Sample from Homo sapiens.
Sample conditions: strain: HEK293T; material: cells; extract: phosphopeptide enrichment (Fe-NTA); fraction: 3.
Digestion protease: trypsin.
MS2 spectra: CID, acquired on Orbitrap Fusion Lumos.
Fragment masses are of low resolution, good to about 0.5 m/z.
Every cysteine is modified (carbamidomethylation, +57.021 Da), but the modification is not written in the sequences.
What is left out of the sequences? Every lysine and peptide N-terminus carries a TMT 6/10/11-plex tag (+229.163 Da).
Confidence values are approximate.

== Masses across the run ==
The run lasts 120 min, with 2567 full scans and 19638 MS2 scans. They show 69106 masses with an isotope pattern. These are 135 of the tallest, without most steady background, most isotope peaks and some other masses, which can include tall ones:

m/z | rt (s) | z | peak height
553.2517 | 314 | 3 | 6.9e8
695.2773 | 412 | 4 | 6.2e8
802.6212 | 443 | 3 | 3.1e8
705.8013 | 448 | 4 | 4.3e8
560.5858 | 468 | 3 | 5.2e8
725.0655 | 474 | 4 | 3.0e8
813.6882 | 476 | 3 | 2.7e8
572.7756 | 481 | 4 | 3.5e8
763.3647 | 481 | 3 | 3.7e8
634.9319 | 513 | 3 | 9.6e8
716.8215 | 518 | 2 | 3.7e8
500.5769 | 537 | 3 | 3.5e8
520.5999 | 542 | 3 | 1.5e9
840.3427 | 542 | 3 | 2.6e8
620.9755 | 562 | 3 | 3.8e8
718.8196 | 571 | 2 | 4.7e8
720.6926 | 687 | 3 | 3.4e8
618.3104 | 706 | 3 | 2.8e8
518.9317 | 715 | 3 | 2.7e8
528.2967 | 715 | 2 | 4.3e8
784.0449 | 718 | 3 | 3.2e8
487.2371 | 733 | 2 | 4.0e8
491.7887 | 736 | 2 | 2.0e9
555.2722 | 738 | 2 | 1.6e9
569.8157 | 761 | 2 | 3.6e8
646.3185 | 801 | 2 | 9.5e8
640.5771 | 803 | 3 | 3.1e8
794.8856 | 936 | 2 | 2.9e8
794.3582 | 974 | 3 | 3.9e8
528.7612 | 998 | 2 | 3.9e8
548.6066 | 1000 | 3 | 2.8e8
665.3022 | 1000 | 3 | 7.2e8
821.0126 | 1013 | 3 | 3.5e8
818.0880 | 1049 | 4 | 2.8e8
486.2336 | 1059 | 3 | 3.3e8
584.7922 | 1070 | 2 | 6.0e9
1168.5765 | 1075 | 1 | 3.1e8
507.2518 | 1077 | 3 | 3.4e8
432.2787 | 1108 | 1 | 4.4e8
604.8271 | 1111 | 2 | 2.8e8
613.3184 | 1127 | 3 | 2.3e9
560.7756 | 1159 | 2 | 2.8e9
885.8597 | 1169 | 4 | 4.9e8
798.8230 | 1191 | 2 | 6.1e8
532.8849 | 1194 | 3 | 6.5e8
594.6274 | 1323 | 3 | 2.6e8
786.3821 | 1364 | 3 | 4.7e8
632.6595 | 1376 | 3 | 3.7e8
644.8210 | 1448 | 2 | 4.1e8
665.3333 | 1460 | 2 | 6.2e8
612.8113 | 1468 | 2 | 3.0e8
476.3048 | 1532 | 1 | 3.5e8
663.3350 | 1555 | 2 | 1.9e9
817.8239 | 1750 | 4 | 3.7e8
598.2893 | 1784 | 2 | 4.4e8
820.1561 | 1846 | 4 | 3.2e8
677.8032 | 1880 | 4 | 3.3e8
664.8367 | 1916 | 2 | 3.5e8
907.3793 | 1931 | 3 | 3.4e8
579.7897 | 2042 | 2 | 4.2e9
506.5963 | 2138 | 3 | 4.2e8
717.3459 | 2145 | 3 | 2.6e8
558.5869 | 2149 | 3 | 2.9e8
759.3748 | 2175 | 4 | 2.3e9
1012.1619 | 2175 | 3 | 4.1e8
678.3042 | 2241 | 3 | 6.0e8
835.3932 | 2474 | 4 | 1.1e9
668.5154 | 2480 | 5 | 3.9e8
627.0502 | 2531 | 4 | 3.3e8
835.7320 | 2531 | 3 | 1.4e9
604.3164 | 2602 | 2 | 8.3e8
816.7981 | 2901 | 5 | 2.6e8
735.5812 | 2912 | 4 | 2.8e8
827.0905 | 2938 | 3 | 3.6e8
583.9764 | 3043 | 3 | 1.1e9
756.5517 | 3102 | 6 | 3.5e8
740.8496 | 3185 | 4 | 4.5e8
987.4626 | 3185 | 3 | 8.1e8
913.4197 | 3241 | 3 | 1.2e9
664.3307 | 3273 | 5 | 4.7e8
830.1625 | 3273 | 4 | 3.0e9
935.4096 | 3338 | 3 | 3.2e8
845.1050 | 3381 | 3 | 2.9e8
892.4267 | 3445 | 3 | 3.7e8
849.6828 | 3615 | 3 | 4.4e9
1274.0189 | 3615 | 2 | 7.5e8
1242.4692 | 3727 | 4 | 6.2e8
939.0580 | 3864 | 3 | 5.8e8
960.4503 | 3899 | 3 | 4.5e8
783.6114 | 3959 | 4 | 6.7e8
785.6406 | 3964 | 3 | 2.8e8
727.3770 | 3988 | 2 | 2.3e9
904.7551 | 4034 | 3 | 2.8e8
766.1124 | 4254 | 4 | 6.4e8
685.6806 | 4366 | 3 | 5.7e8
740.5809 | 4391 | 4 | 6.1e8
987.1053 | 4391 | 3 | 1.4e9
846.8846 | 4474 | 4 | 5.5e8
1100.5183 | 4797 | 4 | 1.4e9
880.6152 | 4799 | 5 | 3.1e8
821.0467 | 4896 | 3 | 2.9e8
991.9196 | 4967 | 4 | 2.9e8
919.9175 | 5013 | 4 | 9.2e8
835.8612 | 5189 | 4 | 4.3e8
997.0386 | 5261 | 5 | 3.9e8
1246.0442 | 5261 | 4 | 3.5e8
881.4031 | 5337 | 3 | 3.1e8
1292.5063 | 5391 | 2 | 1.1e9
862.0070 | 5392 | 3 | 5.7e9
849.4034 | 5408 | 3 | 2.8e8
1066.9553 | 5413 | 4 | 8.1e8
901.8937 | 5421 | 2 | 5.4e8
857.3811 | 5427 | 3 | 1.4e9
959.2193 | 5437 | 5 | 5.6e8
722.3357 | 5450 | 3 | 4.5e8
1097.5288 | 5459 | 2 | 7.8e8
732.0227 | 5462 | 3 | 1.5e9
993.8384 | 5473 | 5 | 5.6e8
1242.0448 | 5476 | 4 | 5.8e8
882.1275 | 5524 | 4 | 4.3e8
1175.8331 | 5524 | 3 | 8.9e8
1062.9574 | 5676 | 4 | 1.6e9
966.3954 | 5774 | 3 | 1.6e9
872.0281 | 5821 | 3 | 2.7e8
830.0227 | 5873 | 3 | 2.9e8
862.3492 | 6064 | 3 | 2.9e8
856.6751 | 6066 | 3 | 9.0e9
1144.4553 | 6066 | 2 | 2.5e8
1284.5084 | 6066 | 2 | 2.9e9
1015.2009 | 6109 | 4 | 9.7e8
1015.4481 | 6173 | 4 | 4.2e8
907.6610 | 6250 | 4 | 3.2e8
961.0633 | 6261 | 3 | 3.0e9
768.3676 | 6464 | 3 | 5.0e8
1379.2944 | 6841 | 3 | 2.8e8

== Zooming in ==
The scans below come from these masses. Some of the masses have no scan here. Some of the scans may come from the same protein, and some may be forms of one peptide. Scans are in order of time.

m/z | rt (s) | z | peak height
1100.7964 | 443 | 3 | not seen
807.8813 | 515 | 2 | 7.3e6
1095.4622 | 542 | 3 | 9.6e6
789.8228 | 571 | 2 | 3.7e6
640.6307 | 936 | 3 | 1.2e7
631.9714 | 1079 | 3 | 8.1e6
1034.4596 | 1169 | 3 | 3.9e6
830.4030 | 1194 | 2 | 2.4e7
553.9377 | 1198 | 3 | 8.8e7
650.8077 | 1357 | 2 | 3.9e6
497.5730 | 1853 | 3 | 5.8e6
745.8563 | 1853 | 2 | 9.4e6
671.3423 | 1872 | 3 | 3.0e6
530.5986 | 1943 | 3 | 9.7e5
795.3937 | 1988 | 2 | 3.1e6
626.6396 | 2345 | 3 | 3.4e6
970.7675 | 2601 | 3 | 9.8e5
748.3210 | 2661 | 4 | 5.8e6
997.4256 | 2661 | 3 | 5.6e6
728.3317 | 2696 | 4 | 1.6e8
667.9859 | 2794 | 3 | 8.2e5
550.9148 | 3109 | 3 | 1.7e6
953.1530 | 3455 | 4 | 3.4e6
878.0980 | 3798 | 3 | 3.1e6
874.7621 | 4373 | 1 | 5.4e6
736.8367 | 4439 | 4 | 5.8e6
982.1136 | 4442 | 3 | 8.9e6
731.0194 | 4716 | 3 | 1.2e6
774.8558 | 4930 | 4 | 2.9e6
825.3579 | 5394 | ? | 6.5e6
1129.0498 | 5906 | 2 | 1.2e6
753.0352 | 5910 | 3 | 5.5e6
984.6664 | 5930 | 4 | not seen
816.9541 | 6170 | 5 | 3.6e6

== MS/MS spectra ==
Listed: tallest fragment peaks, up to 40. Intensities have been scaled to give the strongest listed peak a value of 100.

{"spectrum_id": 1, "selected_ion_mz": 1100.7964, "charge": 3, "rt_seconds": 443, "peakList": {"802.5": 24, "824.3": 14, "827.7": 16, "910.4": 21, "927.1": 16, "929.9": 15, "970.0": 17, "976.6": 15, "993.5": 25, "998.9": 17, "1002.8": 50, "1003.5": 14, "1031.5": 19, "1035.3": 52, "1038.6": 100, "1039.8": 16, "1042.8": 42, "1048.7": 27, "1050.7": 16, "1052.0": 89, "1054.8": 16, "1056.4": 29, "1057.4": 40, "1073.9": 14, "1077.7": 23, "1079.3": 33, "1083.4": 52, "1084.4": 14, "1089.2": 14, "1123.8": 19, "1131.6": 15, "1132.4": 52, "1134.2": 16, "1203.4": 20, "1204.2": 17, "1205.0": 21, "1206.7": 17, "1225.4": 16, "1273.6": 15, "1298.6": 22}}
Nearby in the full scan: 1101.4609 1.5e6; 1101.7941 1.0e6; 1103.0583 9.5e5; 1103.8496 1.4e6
Peak annotations: 1083.4 y(19)²⁺; 1132.4 y(20)²⁺ +P; 910.4 b(6); 1038.6 b(7) +Q; 1298.6 b(9) +PY; 1048.7 b(16)²⁺
Assignment: QSSYSQQPYNNQGQQQNM[Oxidation]ESSGS[Phospho]QGGR [0.30]; or QSSYSQQPYNNQGQQQNM[Oxidation]ESS[Phospho]GSQGGR [0.30]; or QSSYSQQPYNNQGQQQNM[Oxidation]ES[Phospho]SGSQGGR [0.30]
The site of the modification is ambiguous.

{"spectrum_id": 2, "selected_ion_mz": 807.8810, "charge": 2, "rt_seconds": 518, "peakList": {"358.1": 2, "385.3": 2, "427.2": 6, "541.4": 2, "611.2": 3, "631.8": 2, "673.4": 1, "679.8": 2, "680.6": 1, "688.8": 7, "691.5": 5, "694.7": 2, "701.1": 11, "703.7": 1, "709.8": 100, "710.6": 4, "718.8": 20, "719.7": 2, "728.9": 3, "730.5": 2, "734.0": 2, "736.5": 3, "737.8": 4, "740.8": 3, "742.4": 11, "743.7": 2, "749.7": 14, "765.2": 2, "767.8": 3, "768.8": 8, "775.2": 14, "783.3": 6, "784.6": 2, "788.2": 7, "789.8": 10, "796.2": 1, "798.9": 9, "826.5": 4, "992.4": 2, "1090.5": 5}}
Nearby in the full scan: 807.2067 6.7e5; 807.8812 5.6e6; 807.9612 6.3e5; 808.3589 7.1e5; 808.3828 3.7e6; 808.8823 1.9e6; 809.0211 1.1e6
Peak annotations: 385.3 y(3) +PIR; 541.4 y(4) +R; 826.5 y(7) +PST; 1090.5 y(9) +PS[Phospho]; 992.4 y(9)-H3PO4; 427.2 b(2)-H3PO4; 691.5 b(4)-H3PO4; 788.2 b(5)-H3PO4; 798.9 parent-H2O²⁺
Assignment: QS[Phospho]PS[Phospho]PSTRPIR [0.75]; or QS[Phospho]PSPS[Phospho]TRPIR [0.10]; or QS[Phospho]PSPST[Phospho]RPIR [0.05]
The site of the modification is ambiguous.

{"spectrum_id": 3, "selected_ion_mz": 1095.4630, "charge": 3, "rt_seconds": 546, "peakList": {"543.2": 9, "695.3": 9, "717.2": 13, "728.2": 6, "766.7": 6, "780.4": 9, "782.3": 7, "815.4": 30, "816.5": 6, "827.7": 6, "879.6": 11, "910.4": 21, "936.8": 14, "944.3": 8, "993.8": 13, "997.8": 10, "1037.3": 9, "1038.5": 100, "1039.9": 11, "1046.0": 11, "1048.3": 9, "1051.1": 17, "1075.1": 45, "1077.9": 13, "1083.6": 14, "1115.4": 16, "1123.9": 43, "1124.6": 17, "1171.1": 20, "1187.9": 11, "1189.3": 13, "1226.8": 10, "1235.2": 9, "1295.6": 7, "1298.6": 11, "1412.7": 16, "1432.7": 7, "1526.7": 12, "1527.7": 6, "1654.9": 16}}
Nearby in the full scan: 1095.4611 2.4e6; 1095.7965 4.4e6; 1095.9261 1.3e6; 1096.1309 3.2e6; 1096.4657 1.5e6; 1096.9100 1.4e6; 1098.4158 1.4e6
Peak annotations: 728.2 y(7); 815.4 y(8) +S; 944.3 y(9) +E; 1189.3 y(11) +NM; 879.6 y(16)²⁺; 936.8 y(17)²⁺ +N; 993.8 y(18)²⁺ +N; 1123.9 y(20)²⁺ +PY; 1187.9 y(21)²⁺ +Q; 1295.6 y(23)²⁺ +SQ; 695.3 b(4); 782.3 b(5) +S; 910.4 b(6) +Q; 1038.5 b(7) +Q; 1298.6 b(9) +PY; 1412.7 b(10) +N; 1526.7 b(11) +N; 1654.9 b(12) +Q; 1171.1 b(18)²⁺; 543.2 y(6)-H3PO4; 717.2 y(8)-H3PO4; 766.7 y(15)-H3PO4²⁺; 1226.8 b(19)-H2O²⁺; 1115.4 y(20)-NH3²⁺ or y(20)-H2O²⁺; 816.5 y(8) M+1; 1527.7 b(11) M+1
Assignment: QSSYSQQPYNNQGQQQNMESSGS[Phospho]QGGR [0.65]; or QSSYSQQPYNNQGQQQNMESS[Phospho]GSQGGR [0.25]; or QSSYSQQPYNNQGQQQNMES[Phospho]SGSQGGR [0.05]
The site of the modification is ambiguous.

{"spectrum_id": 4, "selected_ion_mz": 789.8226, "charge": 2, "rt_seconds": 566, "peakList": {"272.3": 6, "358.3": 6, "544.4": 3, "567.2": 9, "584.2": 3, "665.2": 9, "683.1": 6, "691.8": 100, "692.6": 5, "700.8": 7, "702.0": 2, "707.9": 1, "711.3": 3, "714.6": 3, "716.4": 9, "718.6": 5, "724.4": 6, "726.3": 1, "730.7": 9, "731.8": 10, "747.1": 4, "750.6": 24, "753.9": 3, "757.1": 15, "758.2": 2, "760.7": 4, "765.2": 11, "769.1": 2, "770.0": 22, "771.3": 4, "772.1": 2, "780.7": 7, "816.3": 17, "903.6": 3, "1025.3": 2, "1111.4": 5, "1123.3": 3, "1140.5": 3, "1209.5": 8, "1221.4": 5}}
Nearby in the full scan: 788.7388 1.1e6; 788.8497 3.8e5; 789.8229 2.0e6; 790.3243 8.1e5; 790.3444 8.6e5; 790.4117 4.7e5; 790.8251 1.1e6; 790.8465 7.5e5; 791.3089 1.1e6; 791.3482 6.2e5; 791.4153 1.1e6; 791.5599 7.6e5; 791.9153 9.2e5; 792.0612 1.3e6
Peak annotations: 272.3 y(2) +PR; 665.2 y(5) +PES[Phospho]; 1221.4 y(9); 358.3 b(1) +Q; 584.2 b(3) +PE; 1140.5 b(7); 816.3 b(5)-H3PO4; 1209.5 b(8)-H3PO4; 567.2 y(5)-H3PO4 or b(3)-NH3
Assignment: QPEYS[Phospho]PES[Phospho]PR [0.99]

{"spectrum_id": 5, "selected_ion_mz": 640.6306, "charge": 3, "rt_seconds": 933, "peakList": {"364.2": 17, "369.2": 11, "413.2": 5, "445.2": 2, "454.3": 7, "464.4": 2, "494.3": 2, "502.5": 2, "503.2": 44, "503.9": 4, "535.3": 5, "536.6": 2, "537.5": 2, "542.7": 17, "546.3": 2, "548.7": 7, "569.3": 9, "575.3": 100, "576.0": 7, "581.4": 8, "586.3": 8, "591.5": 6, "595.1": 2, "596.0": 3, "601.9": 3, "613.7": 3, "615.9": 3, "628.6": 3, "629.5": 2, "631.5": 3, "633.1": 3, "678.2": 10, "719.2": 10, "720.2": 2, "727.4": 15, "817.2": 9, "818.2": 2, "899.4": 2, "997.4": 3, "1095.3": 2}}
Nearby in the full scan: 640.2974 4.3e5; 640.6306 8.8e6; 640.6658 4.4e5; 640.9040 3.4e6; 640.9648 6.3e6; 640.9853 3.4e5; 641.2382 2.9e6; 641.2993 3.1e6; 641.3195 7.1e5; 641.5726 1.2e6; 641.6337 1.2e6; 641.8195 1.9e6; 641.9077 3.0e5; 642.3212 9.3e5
Peak annotations: 369.2 y(3) +PPR; 633.1 y(5) +PS[Phospho]; 817.2 y(7) +PS; 1095.3 y(9) +PT[Phospho]; 631.5 y(10)²⁺ +S[Phospho]; 535.3 y(5)-H3PO4; 719.2 y(7)-H3PO4; 997.4 y(9)-H3PO4; 364.2 b(3)-H3PO4²⁺; 503.2 b(5)-H3PO4²⁺; 727.4 b(3)-H3PO4 or b(9)-H3PO4²⁺; 818.2 y(7) M+1
Assignment: AKS[Phospho]PT[Phospho]PSPS[Phospho]PPR [0.95]

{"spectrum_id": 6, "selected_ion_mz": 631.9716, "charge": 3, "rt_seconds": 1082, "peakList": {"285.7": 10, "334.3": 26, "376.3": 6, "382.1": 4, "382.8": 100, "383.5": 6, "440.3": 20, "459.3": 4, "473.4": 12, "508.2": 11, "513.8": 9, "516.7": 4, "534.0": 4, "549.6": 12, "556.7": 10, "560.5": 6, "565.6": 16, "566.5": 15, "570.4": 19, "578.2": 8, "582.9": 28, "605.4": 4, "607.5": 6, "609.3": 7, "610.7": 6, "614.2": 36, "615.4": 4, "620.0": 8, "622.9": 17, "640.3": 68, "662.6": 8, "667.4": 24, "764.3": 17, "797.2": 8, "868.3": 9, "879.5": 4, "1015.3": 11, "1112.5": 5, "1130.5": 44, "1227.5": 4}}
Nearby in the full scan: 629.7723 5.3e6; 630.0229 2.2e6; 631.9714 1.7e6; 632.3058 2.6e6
Peak annotations: 473.4 y(2) +PK; 570.4 y(3) +P; 667.4 y(4) +P; 334.3 y(4)²⁺; 764.3 y(5) +P; 382.8 y(5)²⁺; 879.5 y(6) +D; 440.3 y(6)²⁺; 513.8 y(7)²⁺ +M[Oxidation]; 549.6 y(8)²⁺ +A; 797.2 b(5); 868.3 b(6) +A; 1015.3 b(7) +M[Oxidation]; 508.2 b(7)²⁺; 1130.5 b(8) +D; 1227.5 b(9) +P; 459.3 b(7)-H3PO4²⁺; 1112.5 b(8)-H2O; 516.7 b(8)-H3PO4²⁺; 556.7 b(8)-H2O²⁺; 285.7 y(3)²⁺ or b(4)-H3PO4²⁺; 565.6 b(8)²⁺ or b(9)-H3PO4²⁺; 614.2 b(9)²⁺ or y(9)²⁺
Assignment: SSS[Phospho]PEAM[Oxidation]DPPPPK [0.70]; or SS[Phospho]SPEAM[Oxidation]DPPPPK [0.20]; or S[Phospho]SSPEAM[Oxidation]DPPPPK [0.05]
The site of the modification is ambiguous.

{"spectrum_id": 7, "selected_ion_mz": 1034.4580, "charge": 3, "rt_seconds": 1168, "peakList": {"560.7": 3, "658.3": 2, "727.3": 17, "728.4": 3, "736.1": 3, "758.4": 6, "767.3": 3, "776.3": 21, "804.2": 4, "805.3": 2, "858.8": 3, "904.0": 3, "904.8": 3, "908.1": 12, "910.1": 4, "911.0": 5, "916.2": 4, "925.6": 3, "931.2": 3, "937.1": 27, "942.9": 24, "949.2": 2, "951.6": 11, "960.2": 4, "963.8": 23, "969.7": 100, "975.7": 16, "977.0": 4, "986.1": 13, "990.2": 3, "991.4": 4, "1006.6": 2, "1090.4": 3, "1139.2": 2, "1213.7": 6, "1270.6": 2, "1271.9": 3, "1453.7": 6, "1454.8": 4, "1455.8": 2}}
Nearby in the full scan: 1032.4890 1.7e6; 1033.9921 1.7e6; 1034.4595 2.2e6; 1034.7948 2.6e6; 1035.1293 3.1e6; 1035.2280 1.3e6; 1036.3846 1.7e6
Peak annotations: 908.1 y(14)²⁺; 1139.2 y(18)²⁺; 951.6 b(12)²⁺; 858.8 y(14)-H3PO4²⁺; 925.6 b(5)-H3PO4; 1270.6 b(7)-NH3
Assignment: AKS[Phospho]PTPS[Phospho]PS[Phospho]PPRNS[Phospho]DQEGGGK [0.70]; or AKSPT[Phospho]PS[Phospho]PS[Phospho]PPRNS[Phospho]DQEGGGK [0.20]; or AKS[Phospho]PT[Phospho]PS[Phospho]PS[Phospho]PPRNSDQEGGGK [0.05]
The site of the modification is ambiguous.

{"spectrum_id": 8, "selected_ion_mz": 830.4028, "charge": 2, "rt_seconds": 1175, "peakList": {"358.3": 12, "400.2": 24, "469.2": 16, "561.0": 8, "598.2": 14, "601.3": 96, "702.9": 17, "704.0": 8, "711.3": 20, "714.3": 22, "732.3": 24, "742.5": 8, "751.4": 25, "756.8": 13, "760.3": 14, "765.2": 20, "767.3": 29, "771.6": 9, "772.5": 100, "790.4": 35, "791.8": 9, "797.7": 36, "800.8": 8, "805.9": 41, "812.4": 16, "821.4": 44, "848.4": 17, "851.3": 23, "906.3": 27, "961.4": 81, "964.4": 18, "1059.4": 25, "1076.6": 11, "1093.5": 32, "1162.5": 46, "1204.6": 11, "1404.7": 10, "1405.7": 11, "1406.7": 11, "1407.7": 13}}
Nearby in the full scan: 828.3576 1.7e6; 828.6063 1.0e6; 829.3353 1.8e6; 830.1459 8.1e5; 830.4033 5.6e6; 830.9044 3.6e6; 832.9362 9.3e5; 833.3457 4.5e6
Peak annotations: 400.2 y(3) +PQR; 1059.4 y(8); 358.3 b(1) +Q; 601.3 b(3) +QD; 714.3 b(4) +L; 851.3 b(5) +H; 964.4 b(6) +L; 1093.5 b(7) +E; 598.2 y(5)-H3PO4; 711.3 y(6)-H3PO4; 848.4 y(7)-H3PO4; 961.4 y(8)-H3PO4; 1204.6 y(10)-H3PO4; 1162.5 b(8)-H3PO4; 469.2 y(4)-H3PO4 or b(2)-NH3; 1076.6 y(9)-H3PO4 or b(7)-NH3; 821.4 parent-H2O²⁺
Assignment: QQDLHLES[Phospho]PQR [0.99]

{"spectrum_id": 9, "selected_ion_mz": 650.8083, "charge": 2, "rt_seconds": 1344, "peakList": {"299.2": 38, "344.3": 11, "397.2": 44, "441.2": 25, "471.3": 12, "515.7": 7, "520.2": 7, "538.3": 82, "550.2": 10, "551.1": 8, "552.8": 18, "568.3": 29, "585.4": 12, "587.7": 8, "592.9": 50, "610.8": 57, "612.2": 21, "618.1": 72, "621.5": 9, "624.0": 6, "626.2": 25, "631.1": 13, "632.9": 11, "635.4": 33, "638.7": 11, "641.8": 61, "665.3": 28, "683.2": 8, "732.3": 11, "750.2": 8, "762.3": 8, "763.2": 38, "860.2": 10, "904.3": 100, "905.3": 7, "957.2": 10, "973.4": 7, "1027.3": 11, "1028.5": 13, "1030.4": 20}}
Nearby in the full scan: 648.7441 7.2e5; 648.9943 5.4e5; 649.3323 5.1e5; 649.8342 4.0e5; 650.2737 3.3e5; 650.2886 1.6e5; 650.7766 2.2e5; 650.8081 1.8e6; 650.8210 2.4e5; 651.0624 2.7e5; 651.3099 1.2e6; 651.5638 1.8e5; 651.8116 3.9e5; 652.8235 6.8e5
Peak annotations: 538.3 y(4); 750.2 y(6) +PD; 904.3 y(8) +PG; 397.2 b(1) +S[Phospho]; 763.2 b(5); 520.2 y(4)-H2O; 732.3 y(6)-H2O; 550.2 b(4)-H3PO4; 665.3 b(5)-H3PO4; 1028.5 b(8)-H3PO4; 641.8 parent-H2O²⁺; 905.3 y(8) M+1
Assignment: S[Phospho]PGPDYSLR [0.99]

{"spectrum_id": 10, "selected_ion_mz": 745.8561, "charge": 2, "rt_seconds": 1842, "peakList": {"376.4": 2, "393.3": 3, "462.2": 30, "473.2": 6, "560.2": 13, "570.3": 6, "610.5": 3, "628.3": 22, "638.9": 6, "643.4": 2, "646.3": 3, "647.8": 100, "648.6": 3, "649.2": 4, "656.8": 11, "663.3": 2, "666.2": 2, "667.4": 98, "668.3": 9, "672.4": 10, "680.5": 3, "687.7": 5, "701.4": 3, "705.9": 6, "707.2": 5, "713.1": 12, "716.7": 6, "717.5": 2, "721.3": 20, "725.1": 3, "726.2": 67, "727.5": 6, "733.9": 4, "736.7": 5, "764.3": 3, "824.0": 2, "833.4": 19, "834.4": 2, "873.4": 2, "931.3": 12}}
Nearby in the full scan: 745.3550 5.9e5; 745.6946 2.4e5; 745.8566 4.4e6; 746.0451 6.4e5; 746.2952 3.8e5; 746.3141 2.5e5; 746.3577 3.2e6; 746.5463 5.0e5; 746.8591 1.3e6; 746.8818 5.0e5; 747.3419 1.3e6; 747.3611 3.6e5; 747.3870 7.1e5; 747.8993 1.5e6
Peak annotations: 473.2 y(2) +PK; 570.3 y(3) +P; 667.4 y(4) +P; 931.3 y(6) +PS[Phospho]; 393.3 b(1) +Y; 560.2 b(2) +S[Phospho]; 833.4 y(6)-H3PO4; 462.2 b(2)-H3PO4; 726.2 b(4)-H3PO4; 668.3 y(4) M+1
Assignment: YS[Phospho]PS[Phospho]PPPK [0.99]

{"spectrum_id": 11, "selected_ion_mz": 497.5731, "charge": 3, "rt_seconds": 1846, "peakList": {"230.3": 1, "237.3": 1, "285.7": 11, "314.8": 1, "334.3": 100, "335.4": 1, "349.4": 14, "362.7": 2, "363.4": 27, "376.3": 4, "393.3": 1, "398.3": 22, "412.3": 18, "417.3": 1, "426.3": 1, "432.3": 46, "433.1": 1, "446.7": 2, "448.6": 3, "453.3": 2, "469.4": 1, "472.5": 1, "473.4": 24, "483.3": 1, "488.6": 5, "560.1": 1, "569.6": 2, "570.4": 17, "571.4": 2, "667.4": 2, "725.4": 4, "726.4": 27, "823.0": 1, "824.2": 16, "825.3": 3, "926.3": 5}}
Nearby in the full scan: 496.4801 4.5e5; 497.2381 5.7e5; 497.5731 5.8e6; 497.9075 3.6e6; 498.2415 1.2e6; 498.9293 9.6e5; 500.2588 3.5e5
The same neutral mass as scan 10, in a different charge state and at about the same time. The peaks in common include that scan's b(1), y(2), y(3) and y(4).
Peak annotations: 376.3 y(1) +K; 473.4 y(2) +P; 570.4 y(3) +P; 285.7 y(3)²⁺; 667.4 y(4) +P; 334.3 y(4)²⁺; 393.3 b(1) +Y; 824.2 b(4) +S[Phospho]PS[Phospho]; 726.4 b(4)-H3PO4; 363.4 b(4)-H3PO4²⁺; 412.3 b(5)-H3PO4²⁺; 571.4 y(3) M+1; 825.3 b(4) M+1
Assignment: YS[Phospho]PS[Phospho]PPPK [0.95]

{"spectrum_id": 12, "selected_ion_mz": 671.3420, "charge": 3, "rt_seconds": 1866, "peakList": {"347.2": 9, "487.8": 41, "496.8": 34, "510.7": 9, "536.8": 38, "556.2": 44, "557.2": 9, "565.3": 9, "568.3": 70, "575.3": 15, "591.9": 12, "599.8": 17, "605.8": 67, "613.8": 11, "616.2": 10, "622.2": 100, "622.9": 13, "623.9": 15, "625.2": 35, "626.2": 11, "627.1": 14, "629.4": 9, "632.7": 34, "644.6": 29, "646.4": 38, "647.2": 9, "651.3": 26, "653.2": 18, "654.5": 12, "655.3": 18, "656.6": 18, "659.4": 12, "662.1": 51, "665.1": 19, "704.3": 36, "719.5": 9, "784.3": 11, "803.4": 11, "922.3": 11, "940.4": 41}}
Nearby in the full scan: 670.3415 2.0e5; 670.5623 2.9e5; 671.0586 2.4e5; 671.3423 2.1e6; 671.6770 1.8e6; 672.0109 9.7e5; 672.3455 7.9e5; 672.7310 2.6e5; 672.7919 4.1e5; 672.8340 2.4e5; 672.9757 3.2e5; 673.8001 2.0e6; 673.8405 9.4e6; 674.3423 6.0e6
Peak annotations: 347.2 y(3) +TAR; 575.3 y(5) +VE; 704.3 y(6) +E; 803.4 y(7) +V; 940.4 y(8) +H; 625.2 y(11)²⁺ +PPD; 536.8 b(7)²⁺; 655.3 b(9)²⁺ +HV; 719.5 b(10)²⁺ +E; 568.3 b(3)-H3PO4; 487.8 b(7)-H3PO4²⁺; 784.3 b(12)-H3PO4²⁺; 556.2 b(8)-H3PO4²⁺ or b(12)³⁺
Assignment: IRS[Phospho]PPPDHVEVETAR [0.99]

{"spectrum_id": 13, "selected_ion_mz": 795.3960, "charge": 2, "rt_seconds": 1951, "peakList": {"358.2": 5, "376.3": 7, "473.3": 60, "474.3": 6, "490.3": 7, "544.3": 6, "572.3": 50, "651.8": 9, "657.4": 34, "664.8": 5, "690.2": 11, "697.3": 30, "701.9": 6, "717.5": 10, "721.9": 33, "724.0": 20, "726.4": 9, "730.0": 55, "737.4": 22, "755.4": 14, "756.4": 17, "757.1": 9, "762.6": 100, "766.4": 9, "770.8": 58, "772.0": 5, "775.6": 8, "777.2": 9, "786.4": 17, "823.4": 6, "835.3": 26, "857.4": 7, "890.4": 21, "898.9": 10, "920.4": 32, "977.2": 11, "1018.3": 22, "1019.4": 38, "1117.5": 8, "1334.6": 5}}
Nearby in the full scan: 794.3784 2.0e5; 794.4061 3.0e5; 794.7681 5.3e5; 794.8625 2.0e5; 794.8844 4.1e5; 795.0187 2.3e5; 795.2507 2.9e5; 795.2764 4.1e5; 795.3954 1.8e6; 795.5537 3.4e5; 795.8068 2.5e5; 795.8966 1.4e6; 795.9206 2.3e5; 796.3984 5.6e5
Peak annotations: 657.4 y(6); 1018.3 y(9) +PPS[Phospho]; 358.2 b(1) +Q; 572.3 b(3) +DV; 766.4 b(5) +PP; 726.4 y(7)-H3PO4; 823.4 y(8)-H3PO4; 920.4 y(9)-H3PO4; 835.3 b(6)-H3PO4; 544.3 a(3); 473.3 y(4) or b(2); 1019.4 y(10)-H3PO4 or b(8)-H3PO4; 786.4 parent-H2O²⁺
Assignment: QDVPPS[Phospho]PSQVAR [0.90]; or QDVPPSPS[Phospho]QVAR [0.10]
The site of the modification is ambiguous.

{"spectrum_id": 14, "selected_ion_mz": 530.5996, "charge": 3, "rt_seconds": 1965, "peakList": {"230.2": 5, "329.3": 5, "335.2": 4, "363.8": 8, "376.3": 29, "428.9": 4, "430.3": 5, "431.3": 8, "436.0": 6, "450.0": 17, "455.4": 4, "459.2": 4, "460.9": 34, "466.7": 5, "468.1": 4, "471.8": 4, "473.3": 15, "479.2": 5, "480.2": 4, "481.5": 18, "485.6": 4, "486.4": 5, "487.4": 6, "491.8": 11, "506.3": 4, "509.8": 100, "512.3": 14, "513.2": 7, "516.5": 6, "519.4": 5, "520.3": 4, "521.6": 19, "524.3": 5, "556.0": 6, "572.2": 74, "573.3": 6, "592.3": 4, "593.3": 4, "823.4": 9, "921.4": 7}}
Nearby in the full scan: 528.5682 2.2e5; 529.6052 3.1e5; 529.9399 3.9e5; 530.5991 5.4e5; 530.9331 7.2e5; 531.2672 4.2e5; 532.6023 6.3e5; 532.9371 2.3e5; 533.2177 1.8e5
Peak annotations: 329.3 y(6)²⁺; 921.4 y(8) +PS[Phospho]; 509.8 y(9)²⁺ +P; 572.2 b(3) +QDV; 363.8 y(7)-H3PO4²⁺; 823.4 y(8)-H3PO4; 466.7 b(7)-H3PO4²⁺; 460.9 y(9)-H3PO4²⁺ or y(8)²⁺; 473.3 y(4) or b(2); 573.3 b(3) M+1
Assignment: QDVPPS[Phospho]PSQVAR [0.80]; or QDVPPSPS[Phospho]QVAR [0.10]
The site of the modification is ambiguous.

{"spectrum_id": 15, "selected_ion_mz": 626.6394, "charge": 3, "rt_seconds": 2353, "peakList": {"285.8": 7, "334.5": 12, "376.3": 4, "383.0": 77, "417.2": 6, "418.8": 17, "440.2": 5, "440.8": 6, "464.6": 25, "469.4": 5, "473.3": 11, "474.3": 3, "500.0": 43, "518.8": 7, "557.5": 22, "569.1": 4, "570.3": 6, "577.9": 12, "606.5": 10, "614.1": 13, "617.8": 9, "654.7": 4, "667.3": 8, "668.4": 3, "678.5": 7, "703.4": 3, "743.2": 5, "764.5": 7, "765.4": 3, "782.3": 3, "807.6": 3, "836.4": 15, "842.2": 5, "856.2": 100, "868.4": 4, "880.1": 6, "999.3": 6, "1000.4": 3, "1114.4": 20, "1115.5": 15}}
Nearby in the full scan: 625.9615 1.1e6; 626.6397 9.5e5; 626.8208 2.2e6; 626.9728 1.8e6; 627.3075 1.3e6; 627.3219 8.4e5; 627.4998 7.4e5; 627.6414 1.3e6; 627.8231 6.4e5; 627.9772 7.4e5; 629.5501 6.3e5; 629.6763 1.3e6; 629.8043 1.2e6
Peak annotations: 376.3 y(1) +K; 473.3 y(2) +P; 667.3 y(4) +PP; 764.5 y(5) +P; 383.0 y(5)²⁺; 440.2 y(6)²⁺ +D; 868.4 b(6); 999.3 b(7) +M; 500.0 b(7)²⁺; 1114.4 b(8) +D; 606.5 b(9)²⁺ +P; 334.5 b(4)²⁺ or y(4)²⁺; 557.5 b(9)-H3PO4²⁺ or b(8)²⁺; 474.3 y(2) M+1; 668.4 y(4) M+1; 765.4 y(5) M+1; 1000.4 b(7) M+1; 1115.5 b(8) M+1
Assignment: SSS[Phospho]PEAMDPPPPK [0.70]; or SS[Phospho]SPEAMDPPPPK [0.20]; or S[Phospho]SSPEAMDPPPPK [0.10]
The site of the modification is ambiguous.

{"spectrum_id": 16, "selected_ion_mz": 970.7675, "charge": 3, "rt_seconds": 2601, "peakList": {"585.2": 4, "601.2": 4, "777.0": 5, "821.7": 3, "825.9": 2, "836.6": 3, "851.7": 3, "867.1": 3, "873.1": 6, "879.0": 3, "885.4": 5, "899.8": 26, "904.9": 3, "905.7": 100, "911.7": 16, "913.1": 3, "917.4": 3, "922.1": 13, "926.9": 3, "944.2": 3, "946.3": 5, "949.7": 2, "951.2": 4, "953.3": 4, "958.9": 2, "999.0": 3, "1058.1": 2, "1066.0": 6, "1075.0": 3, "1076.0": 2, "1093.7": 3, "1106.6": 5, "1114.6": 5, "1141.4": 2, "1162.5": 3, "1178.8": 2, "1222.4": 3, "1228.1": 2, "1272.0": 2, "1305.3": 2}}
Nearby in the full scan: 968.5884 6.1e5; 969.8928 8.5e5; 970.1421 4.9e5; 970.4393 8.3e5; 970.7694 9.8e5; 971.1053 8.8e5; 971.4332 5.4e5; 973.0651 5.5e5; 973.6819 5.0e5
Peak annotations: 585.2 y(5); 1141.4 y(9); 825.9 y(13)²⁺; 601.2 b(3) +QQD; 1093.7 b(7); 946.3 y(8)-H3PO4; 1106.6 y(18)-H3PO4²⁺; 1162.5 b(8)-H3PO4; 836.6 b(12)-H3PO4²⁺; 949.7 b(14)-H3PO4²⁺; 1114.6 b(16)-H3PO4²⁺
Assignment: QQDLHLES[Phospho]PQRQPEYS[Phospho]PESPR [0.85]; or QQDLHLES[Phospho]PQRQPEYSPES[Phospho]PR [0.10]
The site of the modification is ambiguous.

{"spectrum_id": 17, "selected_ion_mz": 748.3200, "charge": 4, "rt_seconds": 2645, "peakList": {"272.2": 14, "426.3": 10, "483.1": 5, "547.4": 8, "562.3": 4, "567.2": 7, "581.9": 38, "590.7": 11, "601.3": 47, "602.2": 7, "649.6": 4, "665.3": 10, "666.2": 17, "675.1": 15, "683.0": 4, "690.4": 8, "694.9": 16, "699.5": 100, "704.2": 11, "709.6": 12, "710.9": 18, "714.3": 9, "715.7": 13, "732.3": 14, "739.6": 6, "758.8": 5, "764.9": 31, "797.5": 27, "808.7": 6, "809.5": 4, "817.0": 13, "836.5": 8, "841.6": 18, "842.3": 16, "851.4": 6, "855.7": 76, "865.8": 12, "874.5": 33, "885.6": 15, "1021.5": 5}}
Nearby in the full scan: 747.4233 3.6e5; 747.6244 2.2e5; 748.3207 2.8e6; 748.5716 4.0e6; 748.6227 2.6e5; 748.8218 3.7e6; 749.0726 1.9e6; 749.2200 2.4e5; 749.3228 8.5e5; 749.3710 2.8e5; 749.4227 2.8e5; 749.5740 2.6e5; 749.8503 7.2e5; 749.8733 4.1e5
Relative to scan 16, this peptide measures about 79.97 Da heavier. Recurring here: scan 16's b(3). Moved by the same mass, divided by the ion's charge: that scan's y(5) to 665.3, y(13)²⁺ to 865.8.
Peak annotations: 272.2 y(2) +PR; 665.3 y(5) +PES[Phospho]; 675.1 y(10)²⁺; 865.8 y(13)²⁺ +PQR; 797.5 y(18)³⁺; 601.3 b(3) +QQD; 714.3 b(4) +L; 851.4 b(5) +H; 426.3 b(5)²⁺; 483.1 b(6)²⁺ +L; 547.4 b(7)²⁺ +E; 885.6 b(12)²⁺; 567.2 y(5)-H3PO4; 562.3 y(9)-H3PO4²⁺; 1021.5 y(16)-H3PO4²⁺; 764.9 y(18)-H3PO4³⁺; 581.9 b(8)-H3PO4²⁺; 694.9 b(10)-H3PO4²⁺; 836.5 b(12)-H3PO4²⁺; 874.5 b(19)-H3PO4³⁺; 590.7 b(12)³⁺ or b(13)-H3PO4³⁺; 666.2 b(14)³⁺ or y(10)-H2O²⁺; 602.2 b(3) M+1
Assignment: QQDLHLES[Phospho]PQRQPEYS[Phospho]PES[Phospho]PR [0.95]

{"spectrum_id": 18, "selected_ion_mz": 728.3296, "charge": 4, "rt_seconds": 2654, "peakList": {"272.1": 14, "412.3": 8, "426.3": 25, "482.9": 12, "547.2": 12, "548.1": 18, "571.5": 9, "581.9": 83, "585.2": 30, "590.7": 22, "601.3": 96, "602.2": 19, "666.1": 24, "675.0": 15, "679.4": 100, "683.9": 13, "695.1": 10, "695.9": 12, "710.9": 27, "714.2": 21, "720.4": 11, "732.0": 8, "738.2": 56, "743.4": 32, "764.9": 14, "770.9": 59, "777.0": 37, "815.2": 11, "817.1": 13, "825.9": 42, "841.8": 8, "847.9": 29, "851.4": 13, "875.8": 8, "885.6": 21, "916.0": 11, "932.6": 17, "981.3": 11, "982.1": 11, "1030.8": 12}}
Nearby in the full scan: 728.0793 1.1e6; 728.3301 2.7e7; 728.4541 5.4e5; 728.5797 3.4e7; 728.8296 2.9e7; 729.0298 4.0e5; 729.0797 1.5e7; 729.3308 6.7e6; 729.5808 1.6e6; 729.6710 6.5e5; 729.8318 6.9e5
Same neutral mass as scan 16, at another charge. Recurring here: that scan's b(3), y(5) and y(13)²⁺.
Peak annotations: 272.1 y(2) +PR; 585.2 y(5) +PES; 825.9 y(13)²⁺; 770.9 y(18)³⁺; 601.3 b(3) +QQD; 851.4 b(5) +LH; 426.3 b(5)²⁺; 482.9 b(6)²⁺ +L; 547.2 b(7)²⁺ +E; 679.4 b(9)²⁺ +S[Phospho]P; 743.4 b(10)²⁺ +Q; 548.1 b(11)³⁺ +R; 885.6 b(12)²⁺ +Q; 666.1 b(14)³⁺ +PE; 720.4 b(15)³⁺ +Y; 738.2 y(18)-H3PO4³⁺; 581.9 b(8)-H3PO4²⁺; 777.0 y(13)-H3PO4²⁺ or y(12)²⁺; 1030.8 y(16)²⁺ or b(15)-H3PO4²⁺; 602.2 b(3) M+1
Assignment: QQDLHLES[Phospho]PQRQPEYS[Phospho]PESPR [0.80]; or QQDLHLES[Phospho]PQRQPEYSPES[Phospho]PR [0.15]
The site of the modification is ambiguous.

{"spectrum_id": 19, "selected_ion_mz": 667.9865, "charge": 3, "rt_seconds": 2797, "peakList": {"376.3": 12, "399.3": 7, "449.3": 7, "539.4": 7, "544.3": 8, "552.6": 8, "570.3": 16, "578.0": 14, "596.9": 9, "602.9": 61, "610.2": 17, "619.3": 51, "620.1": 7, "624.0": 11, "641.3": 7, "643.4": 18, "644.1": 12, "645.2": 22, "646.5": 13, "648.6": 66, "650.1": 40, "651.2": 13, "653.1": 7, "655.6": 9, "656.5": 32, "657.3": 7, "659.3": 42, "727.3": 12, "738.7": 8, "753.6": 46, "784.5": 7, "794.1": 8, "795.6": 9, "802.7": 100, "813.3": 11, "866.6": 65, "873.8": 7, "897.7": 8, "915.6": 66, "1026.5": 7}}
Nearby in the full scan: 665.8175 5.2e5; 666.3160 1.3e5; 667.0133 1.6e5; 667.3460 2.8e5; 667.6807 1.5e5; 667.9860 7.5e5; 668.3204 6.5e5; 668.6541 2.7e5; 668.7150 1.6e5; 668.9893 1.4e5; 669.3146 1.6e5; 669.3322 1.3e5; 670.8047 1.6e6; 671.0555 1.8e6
Peak annotations: 399.3 y(4); 656.5 b(4); 727.3 b(5) +A; 784.5 b(6) +G; 897.7 b(7) +L; 449.3 b(7)²⁺; 1026.5 b(8) +E; 738.7 b(12)²⁺; 802.7 b(13)²⁺ +Q; 915.6 b(15)²⁺ +PE; 596.9 b(10)-H3PO4²⁺; 753.6 b(13)-H3PO4²⁺; 866.6 b(15)-H3PO4²⁺; 657.3 b(4) M+1
Assignment: LQQGAGLES[Phospho]PQGQPEPG [0.90]

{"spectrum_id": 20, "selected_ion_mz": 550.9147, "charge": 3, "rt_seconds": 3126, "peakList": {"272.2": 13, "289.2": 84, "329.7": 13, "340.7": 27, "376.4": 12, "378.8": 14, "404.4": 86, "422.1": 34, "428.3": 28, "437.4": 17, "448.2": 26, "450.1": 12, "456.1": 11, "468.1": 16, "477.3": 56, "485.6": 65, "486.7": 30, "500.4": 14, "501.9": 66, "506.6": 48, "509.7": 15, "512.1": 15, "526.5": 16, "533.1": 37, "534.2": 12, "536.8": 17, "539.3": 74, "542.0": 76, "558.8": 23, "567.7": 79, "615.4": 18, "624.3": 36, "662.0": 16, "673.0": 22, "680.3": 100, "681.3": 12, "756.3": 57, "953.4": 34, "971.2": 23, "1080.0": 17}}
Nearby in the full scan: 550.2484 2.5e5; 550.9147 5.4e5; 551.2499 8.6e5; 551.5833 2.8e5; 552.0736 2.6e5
Peak annotations: 289.2 y(2) +NR; 680.3 y(5) +YID; 340.7 y(5)²⁺; 448.2 y(7)²⁺ +SQ; 756.3 b(4); 378.8 b(4)²⁺; 422.1 b(5)²⁺ +S; 971.2 b(6) +Q; 567.7 b(7)²⁺ +Y; 624.3 b(8)²⁺ +I; 437.4 b(6)-H3PO4²⁺; 477.3 b(6)-H2O²⁺; 558.8 b(7)-H2O²⁺; 615.4 b(8)-H2O²⁺; 673.0 b(9)-H2O²⁺; 272.2 y(2)-NH3 or b(3)-H3PO4²⁺; 404.4 y(3) or y(6)²⁺; 681.3 y(5) M+1
Assignment: FS[Phospho]PDSQYIDNR [0.90]

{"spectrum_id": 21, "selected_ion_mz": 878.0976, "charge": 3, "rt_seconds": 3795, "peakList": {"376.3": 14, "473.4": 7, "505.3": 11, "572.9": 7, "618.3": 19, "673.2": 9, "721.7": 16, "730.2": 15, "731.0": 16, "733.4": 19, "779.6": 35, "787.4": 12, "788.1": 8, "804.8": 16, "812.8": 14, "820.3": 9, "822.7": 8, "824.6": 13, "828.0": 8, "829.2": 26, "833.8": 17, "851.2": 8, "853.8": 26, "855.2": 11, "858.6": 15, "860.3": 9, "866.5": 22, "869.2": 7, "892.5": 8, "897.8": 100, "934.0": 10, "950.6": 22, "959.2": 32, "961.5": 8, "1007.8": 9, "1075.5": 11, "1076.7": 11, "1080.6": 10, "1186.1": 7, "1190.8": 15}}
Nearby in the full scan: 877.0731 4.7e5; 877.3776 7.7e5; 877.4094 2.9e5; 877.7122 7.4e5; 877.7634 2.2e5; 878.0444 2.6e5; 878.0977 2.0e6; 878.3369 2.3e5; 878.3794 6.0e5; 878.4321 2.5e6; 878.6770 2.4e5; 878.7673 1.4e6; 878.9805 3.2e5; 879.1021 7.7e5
Peak annotations: 376.3 y(1) +K; 505.3 y(2) +E; 618.3 y(3) +L; 733.4 y(4) +D; 961.5 y(6) +LD; 1075.5 y(7) +N; 721.7 b(8)²⁺; 779.6 b(9)²⁺ +D; 950.6 b(12)²⁺ +NLD; 1007.8 b(13)²⁺ +D; 572.9 b(6)-H3PO4²⁺; 673.2 b(8)-H3PO4²⁺; 730.2 b(9)-H3PO4²⁺; 787.4 b(10)-H3PO4²⁺; 959.2 y(14)²⁺ or b(13)-H3PO4²⁺
Assignment: KETES[Phospho]EAEDNLDDLEK [0.80]; or KET[Phospho]ESEAEDNLDDLEK [0.15]
The site of the modification is ambiguous.

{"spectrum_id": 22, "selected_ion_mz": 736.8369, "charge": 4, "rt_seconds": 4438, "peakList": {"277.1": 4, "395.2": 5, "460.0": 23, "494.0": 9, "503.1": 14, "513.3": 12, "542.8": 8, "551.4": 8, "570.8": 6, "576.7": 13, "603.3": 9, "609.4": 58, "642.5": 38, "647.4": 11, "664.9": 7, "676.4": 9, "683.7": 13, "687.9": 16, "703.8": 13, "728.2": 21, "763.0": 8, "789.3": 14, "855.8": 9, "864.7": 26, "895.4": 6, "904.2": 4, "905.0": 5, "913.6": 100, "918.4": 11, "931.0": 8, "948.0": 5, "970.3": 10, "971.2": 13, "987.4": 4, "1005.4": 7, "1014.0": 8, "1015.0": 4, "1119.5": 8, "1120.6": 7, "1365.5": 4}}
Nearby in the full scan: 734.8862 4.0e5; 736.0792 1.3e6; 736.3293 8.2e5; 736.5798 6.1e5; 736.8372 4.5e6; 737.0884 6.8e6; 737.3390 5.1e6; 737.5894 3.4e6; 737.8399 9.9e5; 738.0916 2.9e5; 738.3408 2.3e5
Peak annotations: 542.8 y(9)²⁺; 913.6 y(15)²⁺; 609.4 y(15)³⁺; 647.4 y(16)³⁺ +N; 1014.0 y(17)²⁺ +S; 513.3 b(3) +ALV; 642.5 b(4) +E; 789.3 b(5) +F; 395.2 b(5)²⁺; 918.4 b(6) +E; 1005.4 b(7) +S; 1119.5 b(8) +N; 931.0 b(14)²⁺; 855.8 y(14)-H2O²⁺; 904.2 y(15)-H2O²⁺; 494.0 y(8)²⁺ or y(9)-H3PO4²⁺; 576.7 y(15)-H3PO4³⁺ or y(14)³⁺; 676.4 y(17)³⁺ or y(11)-H2O²⁺; 864.7 y(14)²⁺ or y(15)-H3PO4²⁺; 970.3 y(16)²⁺ or y(8)-NH3; 1120.6 b(8) M+1
Assignment: ALVEFESNPEETREPGS[Phospho]PPS[Phospho]VQR [0.85]; or ALVEFESNPEET[Phospho]REPGS[Phospho]PPSVQR [0.05]
The site of the modification is ambiguous.

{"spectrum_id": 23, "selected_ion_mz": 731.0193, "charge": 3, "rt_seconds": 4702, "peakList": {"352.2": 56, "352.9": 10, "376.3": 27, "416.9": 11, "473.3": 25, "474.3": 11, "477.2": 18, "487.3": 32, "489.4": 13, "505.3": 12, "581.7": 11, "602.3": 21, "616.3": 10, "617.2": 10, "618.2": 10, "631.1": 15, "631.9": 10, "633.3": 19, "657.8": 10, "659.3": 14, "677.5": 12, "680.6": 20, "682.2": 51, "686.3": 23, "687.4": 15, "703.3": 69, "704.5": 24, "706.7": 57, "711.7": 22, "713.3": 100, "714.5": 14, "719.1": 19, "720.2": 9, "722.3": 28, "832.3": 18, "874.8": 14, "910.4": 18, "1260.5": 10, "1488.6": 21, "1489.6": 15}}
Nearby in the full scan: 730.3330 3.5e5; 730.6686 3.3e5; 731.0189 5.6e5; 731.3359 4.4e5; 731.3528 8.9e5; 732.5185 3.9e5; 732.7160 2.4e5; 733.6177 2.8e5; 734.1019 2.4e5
Peak annotations: 376.3 y(1) +K; 477.2 y(2) +T; 703.3 y(4) +PE; 352.2 y(4)²⁺; 832.3 y(5) +E; 416.9 y(5)²⁺; 686.3 b(4); 1260.5 b(8); 680.6 b(9)²⁺ +V; 1488.6 b(10) +E; 581.7 b(8)-H3PO4²⁺; 631.1 b(8)²⁺ or b(9)-H3PO4²⁺; 1489.6 b(10) M+1
Assignment: DIIDYES[Phospho]DVEPETK [0.60]; or DIIDY[Phospho]ESDVEPETK [0.40]
The site of the modification is ambiguous.

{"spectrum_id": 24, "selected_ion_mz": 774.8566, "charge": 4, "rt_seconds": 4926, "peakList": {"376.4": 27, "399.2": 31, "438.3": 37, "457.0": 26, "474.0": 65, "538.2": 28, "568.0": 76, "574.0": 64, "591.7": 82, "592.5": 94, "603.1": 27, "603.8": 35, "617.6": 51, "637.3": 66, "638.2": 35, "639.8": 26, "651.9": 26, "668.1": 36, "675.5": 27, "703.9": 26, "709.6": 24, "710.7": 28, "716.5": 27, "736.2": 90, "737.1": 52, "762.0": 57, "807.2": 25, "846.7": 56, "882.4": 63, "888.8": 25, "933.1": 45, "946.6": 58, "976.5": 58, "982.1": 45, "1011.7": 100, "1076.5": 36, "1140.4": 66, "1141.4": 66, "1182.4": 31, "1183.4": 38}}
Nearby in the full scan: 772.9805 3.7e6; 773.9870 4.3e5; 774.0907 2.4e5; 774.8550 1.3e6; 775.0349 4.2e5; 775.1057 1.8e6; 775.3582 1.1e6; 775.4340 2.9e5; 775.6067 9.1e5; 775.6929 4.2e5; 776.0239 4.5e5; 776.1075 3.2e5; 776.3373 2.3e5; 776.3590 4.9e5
Peak annotations: none made
Assignment: none found

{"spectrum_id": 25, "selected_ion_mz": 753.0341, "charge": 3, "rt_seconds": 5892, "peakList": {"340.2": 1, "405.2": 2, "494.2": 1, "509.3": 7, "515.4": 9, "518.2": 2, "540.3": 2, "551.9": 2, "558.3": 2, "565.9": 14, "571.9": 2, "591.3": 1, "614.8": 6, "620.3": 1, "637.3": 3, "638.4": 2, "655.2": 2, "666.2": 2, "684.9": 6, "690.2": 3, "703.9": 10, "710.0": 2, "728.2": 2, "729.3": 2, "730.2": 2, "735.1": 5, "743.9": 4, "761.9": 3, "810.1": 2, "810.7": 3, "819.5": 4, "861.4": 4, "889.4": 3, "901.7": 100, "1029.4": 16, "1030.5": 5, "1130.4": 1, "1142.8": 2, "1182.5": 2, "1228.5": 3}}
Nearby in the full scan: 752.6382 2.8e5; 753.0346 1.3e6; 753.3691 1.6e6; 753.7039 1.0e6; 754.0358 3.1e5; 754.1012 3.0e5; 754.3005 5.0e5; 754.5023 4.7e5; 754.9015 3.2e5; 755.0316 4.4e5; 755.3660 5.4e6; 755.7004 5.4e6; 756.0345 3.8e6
Peak annotations: 518.2 y(4); 690.2 y(6) +TA; 819.5 y(7) +E; 1029.4 y(9) +PI; 515.4 y(9)²⁺; 684.9 y(12)²⁺ +PEL; 761.9 y(14)²⁺ +PG; 810.7 y(15)²⁺ +P; 735.1 b(5); 889.4 b(7) +PG; 558.3 b(9)²⁺ +PE; 1228.5 b(10) +L; 540.3 b(4)-H3PO4; 637.3 b(5)-H3PO4; 509.3 b(9)-H3PO4²⁺; 565.9 b(10)-H3PO4²⁺; 1030.5 y(9) M+1
Assignment: S[Phospho]PGSPPGPELPIETALDDR [0.90]; or SPGS[Phospho]PPGPELPIETALDDR [0.10]
The site of the modification is ambiguous.

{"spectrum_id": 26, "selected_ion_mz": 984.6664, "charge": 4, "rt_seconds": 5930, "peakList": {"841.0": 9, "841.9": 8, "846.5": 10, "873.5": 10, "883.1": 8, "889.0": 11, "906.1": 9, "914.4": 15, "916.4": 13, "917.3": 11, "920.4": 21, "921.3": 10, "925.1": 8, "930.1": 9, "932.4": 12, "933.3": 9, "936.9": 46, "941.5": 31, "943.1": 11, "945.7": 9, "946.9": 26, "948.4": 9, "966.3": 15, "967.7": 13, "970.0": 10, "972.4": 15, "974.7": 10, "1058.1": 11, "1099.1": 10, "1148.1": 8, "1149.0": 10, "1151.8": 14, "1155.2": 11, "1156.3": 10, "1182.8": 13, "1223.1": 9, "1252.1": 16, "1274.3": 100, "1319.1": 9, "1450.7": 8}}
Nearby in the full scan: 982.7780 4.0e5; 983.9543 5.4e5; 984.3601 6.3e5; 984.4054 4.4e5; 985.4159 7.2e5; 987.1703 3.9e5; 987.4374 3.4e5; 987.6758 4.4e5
Peak annotations: none made
Assignment: unassigned

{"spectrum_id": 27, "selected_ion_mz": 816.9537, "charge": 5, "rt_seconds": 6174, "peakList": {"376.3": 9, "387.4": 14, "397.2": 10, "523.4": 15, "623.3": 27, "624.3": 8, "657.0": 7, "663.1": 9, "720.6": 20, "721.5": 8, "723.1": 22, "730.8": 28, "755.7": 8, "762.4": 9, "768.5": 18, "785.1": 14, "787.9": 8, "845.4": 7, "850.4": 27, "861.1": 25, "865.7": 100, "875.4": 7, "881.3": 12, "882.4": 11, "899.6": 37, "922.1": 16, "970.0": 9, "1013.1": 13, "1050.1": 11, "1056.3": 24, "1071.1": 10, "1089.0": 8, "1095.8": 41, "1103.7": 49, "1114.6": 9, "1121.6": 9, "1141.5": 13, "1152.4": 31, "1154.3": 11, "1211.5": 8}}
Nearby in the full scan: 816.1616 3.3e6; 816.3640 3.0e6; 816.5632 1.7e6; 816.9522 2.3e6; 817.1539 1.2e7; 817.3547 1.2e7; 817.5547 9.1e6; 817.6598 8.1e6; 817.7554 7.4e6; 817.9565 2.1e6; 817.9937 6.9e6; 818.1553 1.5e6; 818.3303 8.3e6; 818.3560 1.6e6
Peak annotations: none made
Assignment: none found

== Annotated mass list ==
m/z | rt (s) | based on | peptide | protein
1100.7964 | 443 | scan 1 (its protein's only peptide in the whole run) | QSSYSQQPYNNQGQQQNM[Oxidation]ESSGS[Phospho]QGGR (site uncertain) | TAF15 (rests on one peptide)
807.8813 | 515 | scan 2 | QS[Phospho]PS[Phospho]PSTRPIR (site uncertain) | SRRM1
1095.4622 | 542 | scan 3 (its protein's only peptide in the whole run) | QSSYSQQPYNNQGQQQNMESSGS[Phospho]QGGR (site uncertain) | TAF15 (rests on one peptide)
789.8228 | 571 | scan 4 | QPEYS[Phospho]PES[Phospho]PR | CCDC86
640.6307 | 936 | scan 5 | AKS[Phospho]PT[Phospho]PSPS[Phospho]PPR | SRRM1
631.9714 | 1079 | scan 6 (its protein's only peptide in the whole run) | SSS[Phospho]PEAM[Oxidation]DPPPPK (site uncertain) | ZNF580 (rests on one peptide)
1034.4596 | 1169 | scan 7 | AKS[Phospho]PTPS[Phospho]PS[Phospho]PPRNS[Phospho]DQEGGGK (site uncertain) | SRRM1
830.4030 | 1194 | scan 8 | QQDLHLES[Phospho]PQR | CCDC86
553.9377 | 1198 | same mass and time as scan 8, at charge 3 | QQDLHLES[Phospho]PQR | CCDC86
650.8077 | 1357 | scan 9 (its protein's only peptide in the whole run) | S[Phospho]PGPDYSLR | GFI1 (rests on one peptide)
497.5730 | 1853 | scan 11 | YS[Phospho]PS[Phospho]PPPK | SRRM1
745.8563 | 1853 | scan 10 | YS[Phospho]PS[Phospho]PPPK | SRRM1
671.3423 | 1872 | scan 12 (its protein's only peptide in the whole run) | IRS[Phospho]PPPDHVEVETAR | ZGRF1 (rests on one peptide)
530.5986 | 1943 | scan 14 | QDVPPS[Phospho]PSQVAR (site uncertain) | PARD3
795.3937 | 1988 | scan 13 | QDVPPS[Phospho]PSQVAR (site uncertain) | PARD3
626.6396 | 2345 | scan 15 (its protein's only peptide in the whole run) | SSS[Phospho]PEAMDPPPPK (site uncertain) | ZNF580 (rests on one peptide)
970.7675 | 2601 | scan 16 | QQDLHLES[Phospho]PQRQPEYS[Phospho]PESPR (site uncertain) | CCDC86
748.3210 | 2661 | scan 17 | QQDLHLES[Phospho]PQRQPEYS[Phospho]PES[Phospho]PR | CCDC86
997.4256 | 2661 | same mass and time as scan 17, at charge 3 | QQDLHLES[Phospho]PQRQPEYS[Phospho]PES[Phospho]PR | CCDC86
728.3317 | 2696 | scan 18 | QQDLHLES[Phospho]PQRQPEYS[Phospho]PESPR (site uncertain) | CCDC86
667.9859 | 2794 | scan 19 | LQQGAGLES[Phospho]PQGQPEPG | CCDC86
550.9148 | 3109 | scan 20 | FS[Phospho]PDSQYIDNR | PARD3
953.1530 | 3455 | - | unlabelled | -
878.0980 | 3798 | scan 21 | KETES[Phospho]EAEDNLDDLEK (site uncertain) | SRRM1
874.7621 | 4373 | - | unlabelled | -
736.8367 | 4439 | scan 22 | ALVEFESNPEETREPGS[Phospho]PPS[Phospho]VQR (site uncertain) | CCDC86
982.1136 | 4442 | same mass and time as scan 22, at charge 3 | ALVEFESNPEETREPGS[Phospho]PPS[Phospho]VQR (site uncertain) | CCDC86
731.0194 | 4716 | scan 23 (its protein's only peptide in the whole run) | DIIDYES[Phospho]DVEPETK (site uncertain) | ZRANB3 (rests on one peptide)
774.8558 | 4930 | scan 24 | unlabelled | -
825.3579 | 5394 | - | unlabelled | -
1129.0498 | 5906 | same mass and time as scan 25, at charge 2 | S[Phospho]PGSPPGPELPIETALDDR (site uncertain) | PARD3
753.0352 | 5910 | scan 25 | S[Phospho]PGSPPGPELPIETALDDR (site uncertain) | PARD3
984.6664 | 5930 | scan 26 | unlabelled | -
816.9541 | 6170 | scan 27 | unlabelled | -

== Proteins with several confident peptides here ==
- Scans 2, 5, 7, 10, 11 and 21: 5 peptides of Serine/arginine repetitive matrix protein 1 (SRRM1, Q8IYB3). These scans cover residues 604-611, 712-722, 789-809 and 870-885 of its 904 residues.
- Scans 4, 8, 16, 17, 18, 19 and 22: 5 peptides of Coiled-coil domain-containing protein 86 (CCDC86, Q9H6F5). These scans cover residues 31-53, 72-88 and 95-115 of its 360 residues.
- Scans 13, 14, 20 and 25: 3 peptides of Partitioning defective 3 homolog (PARD3, Q8TEW0). These scans cover residues 382-392, 692-710 and 1330-1341 of its 1356 residues.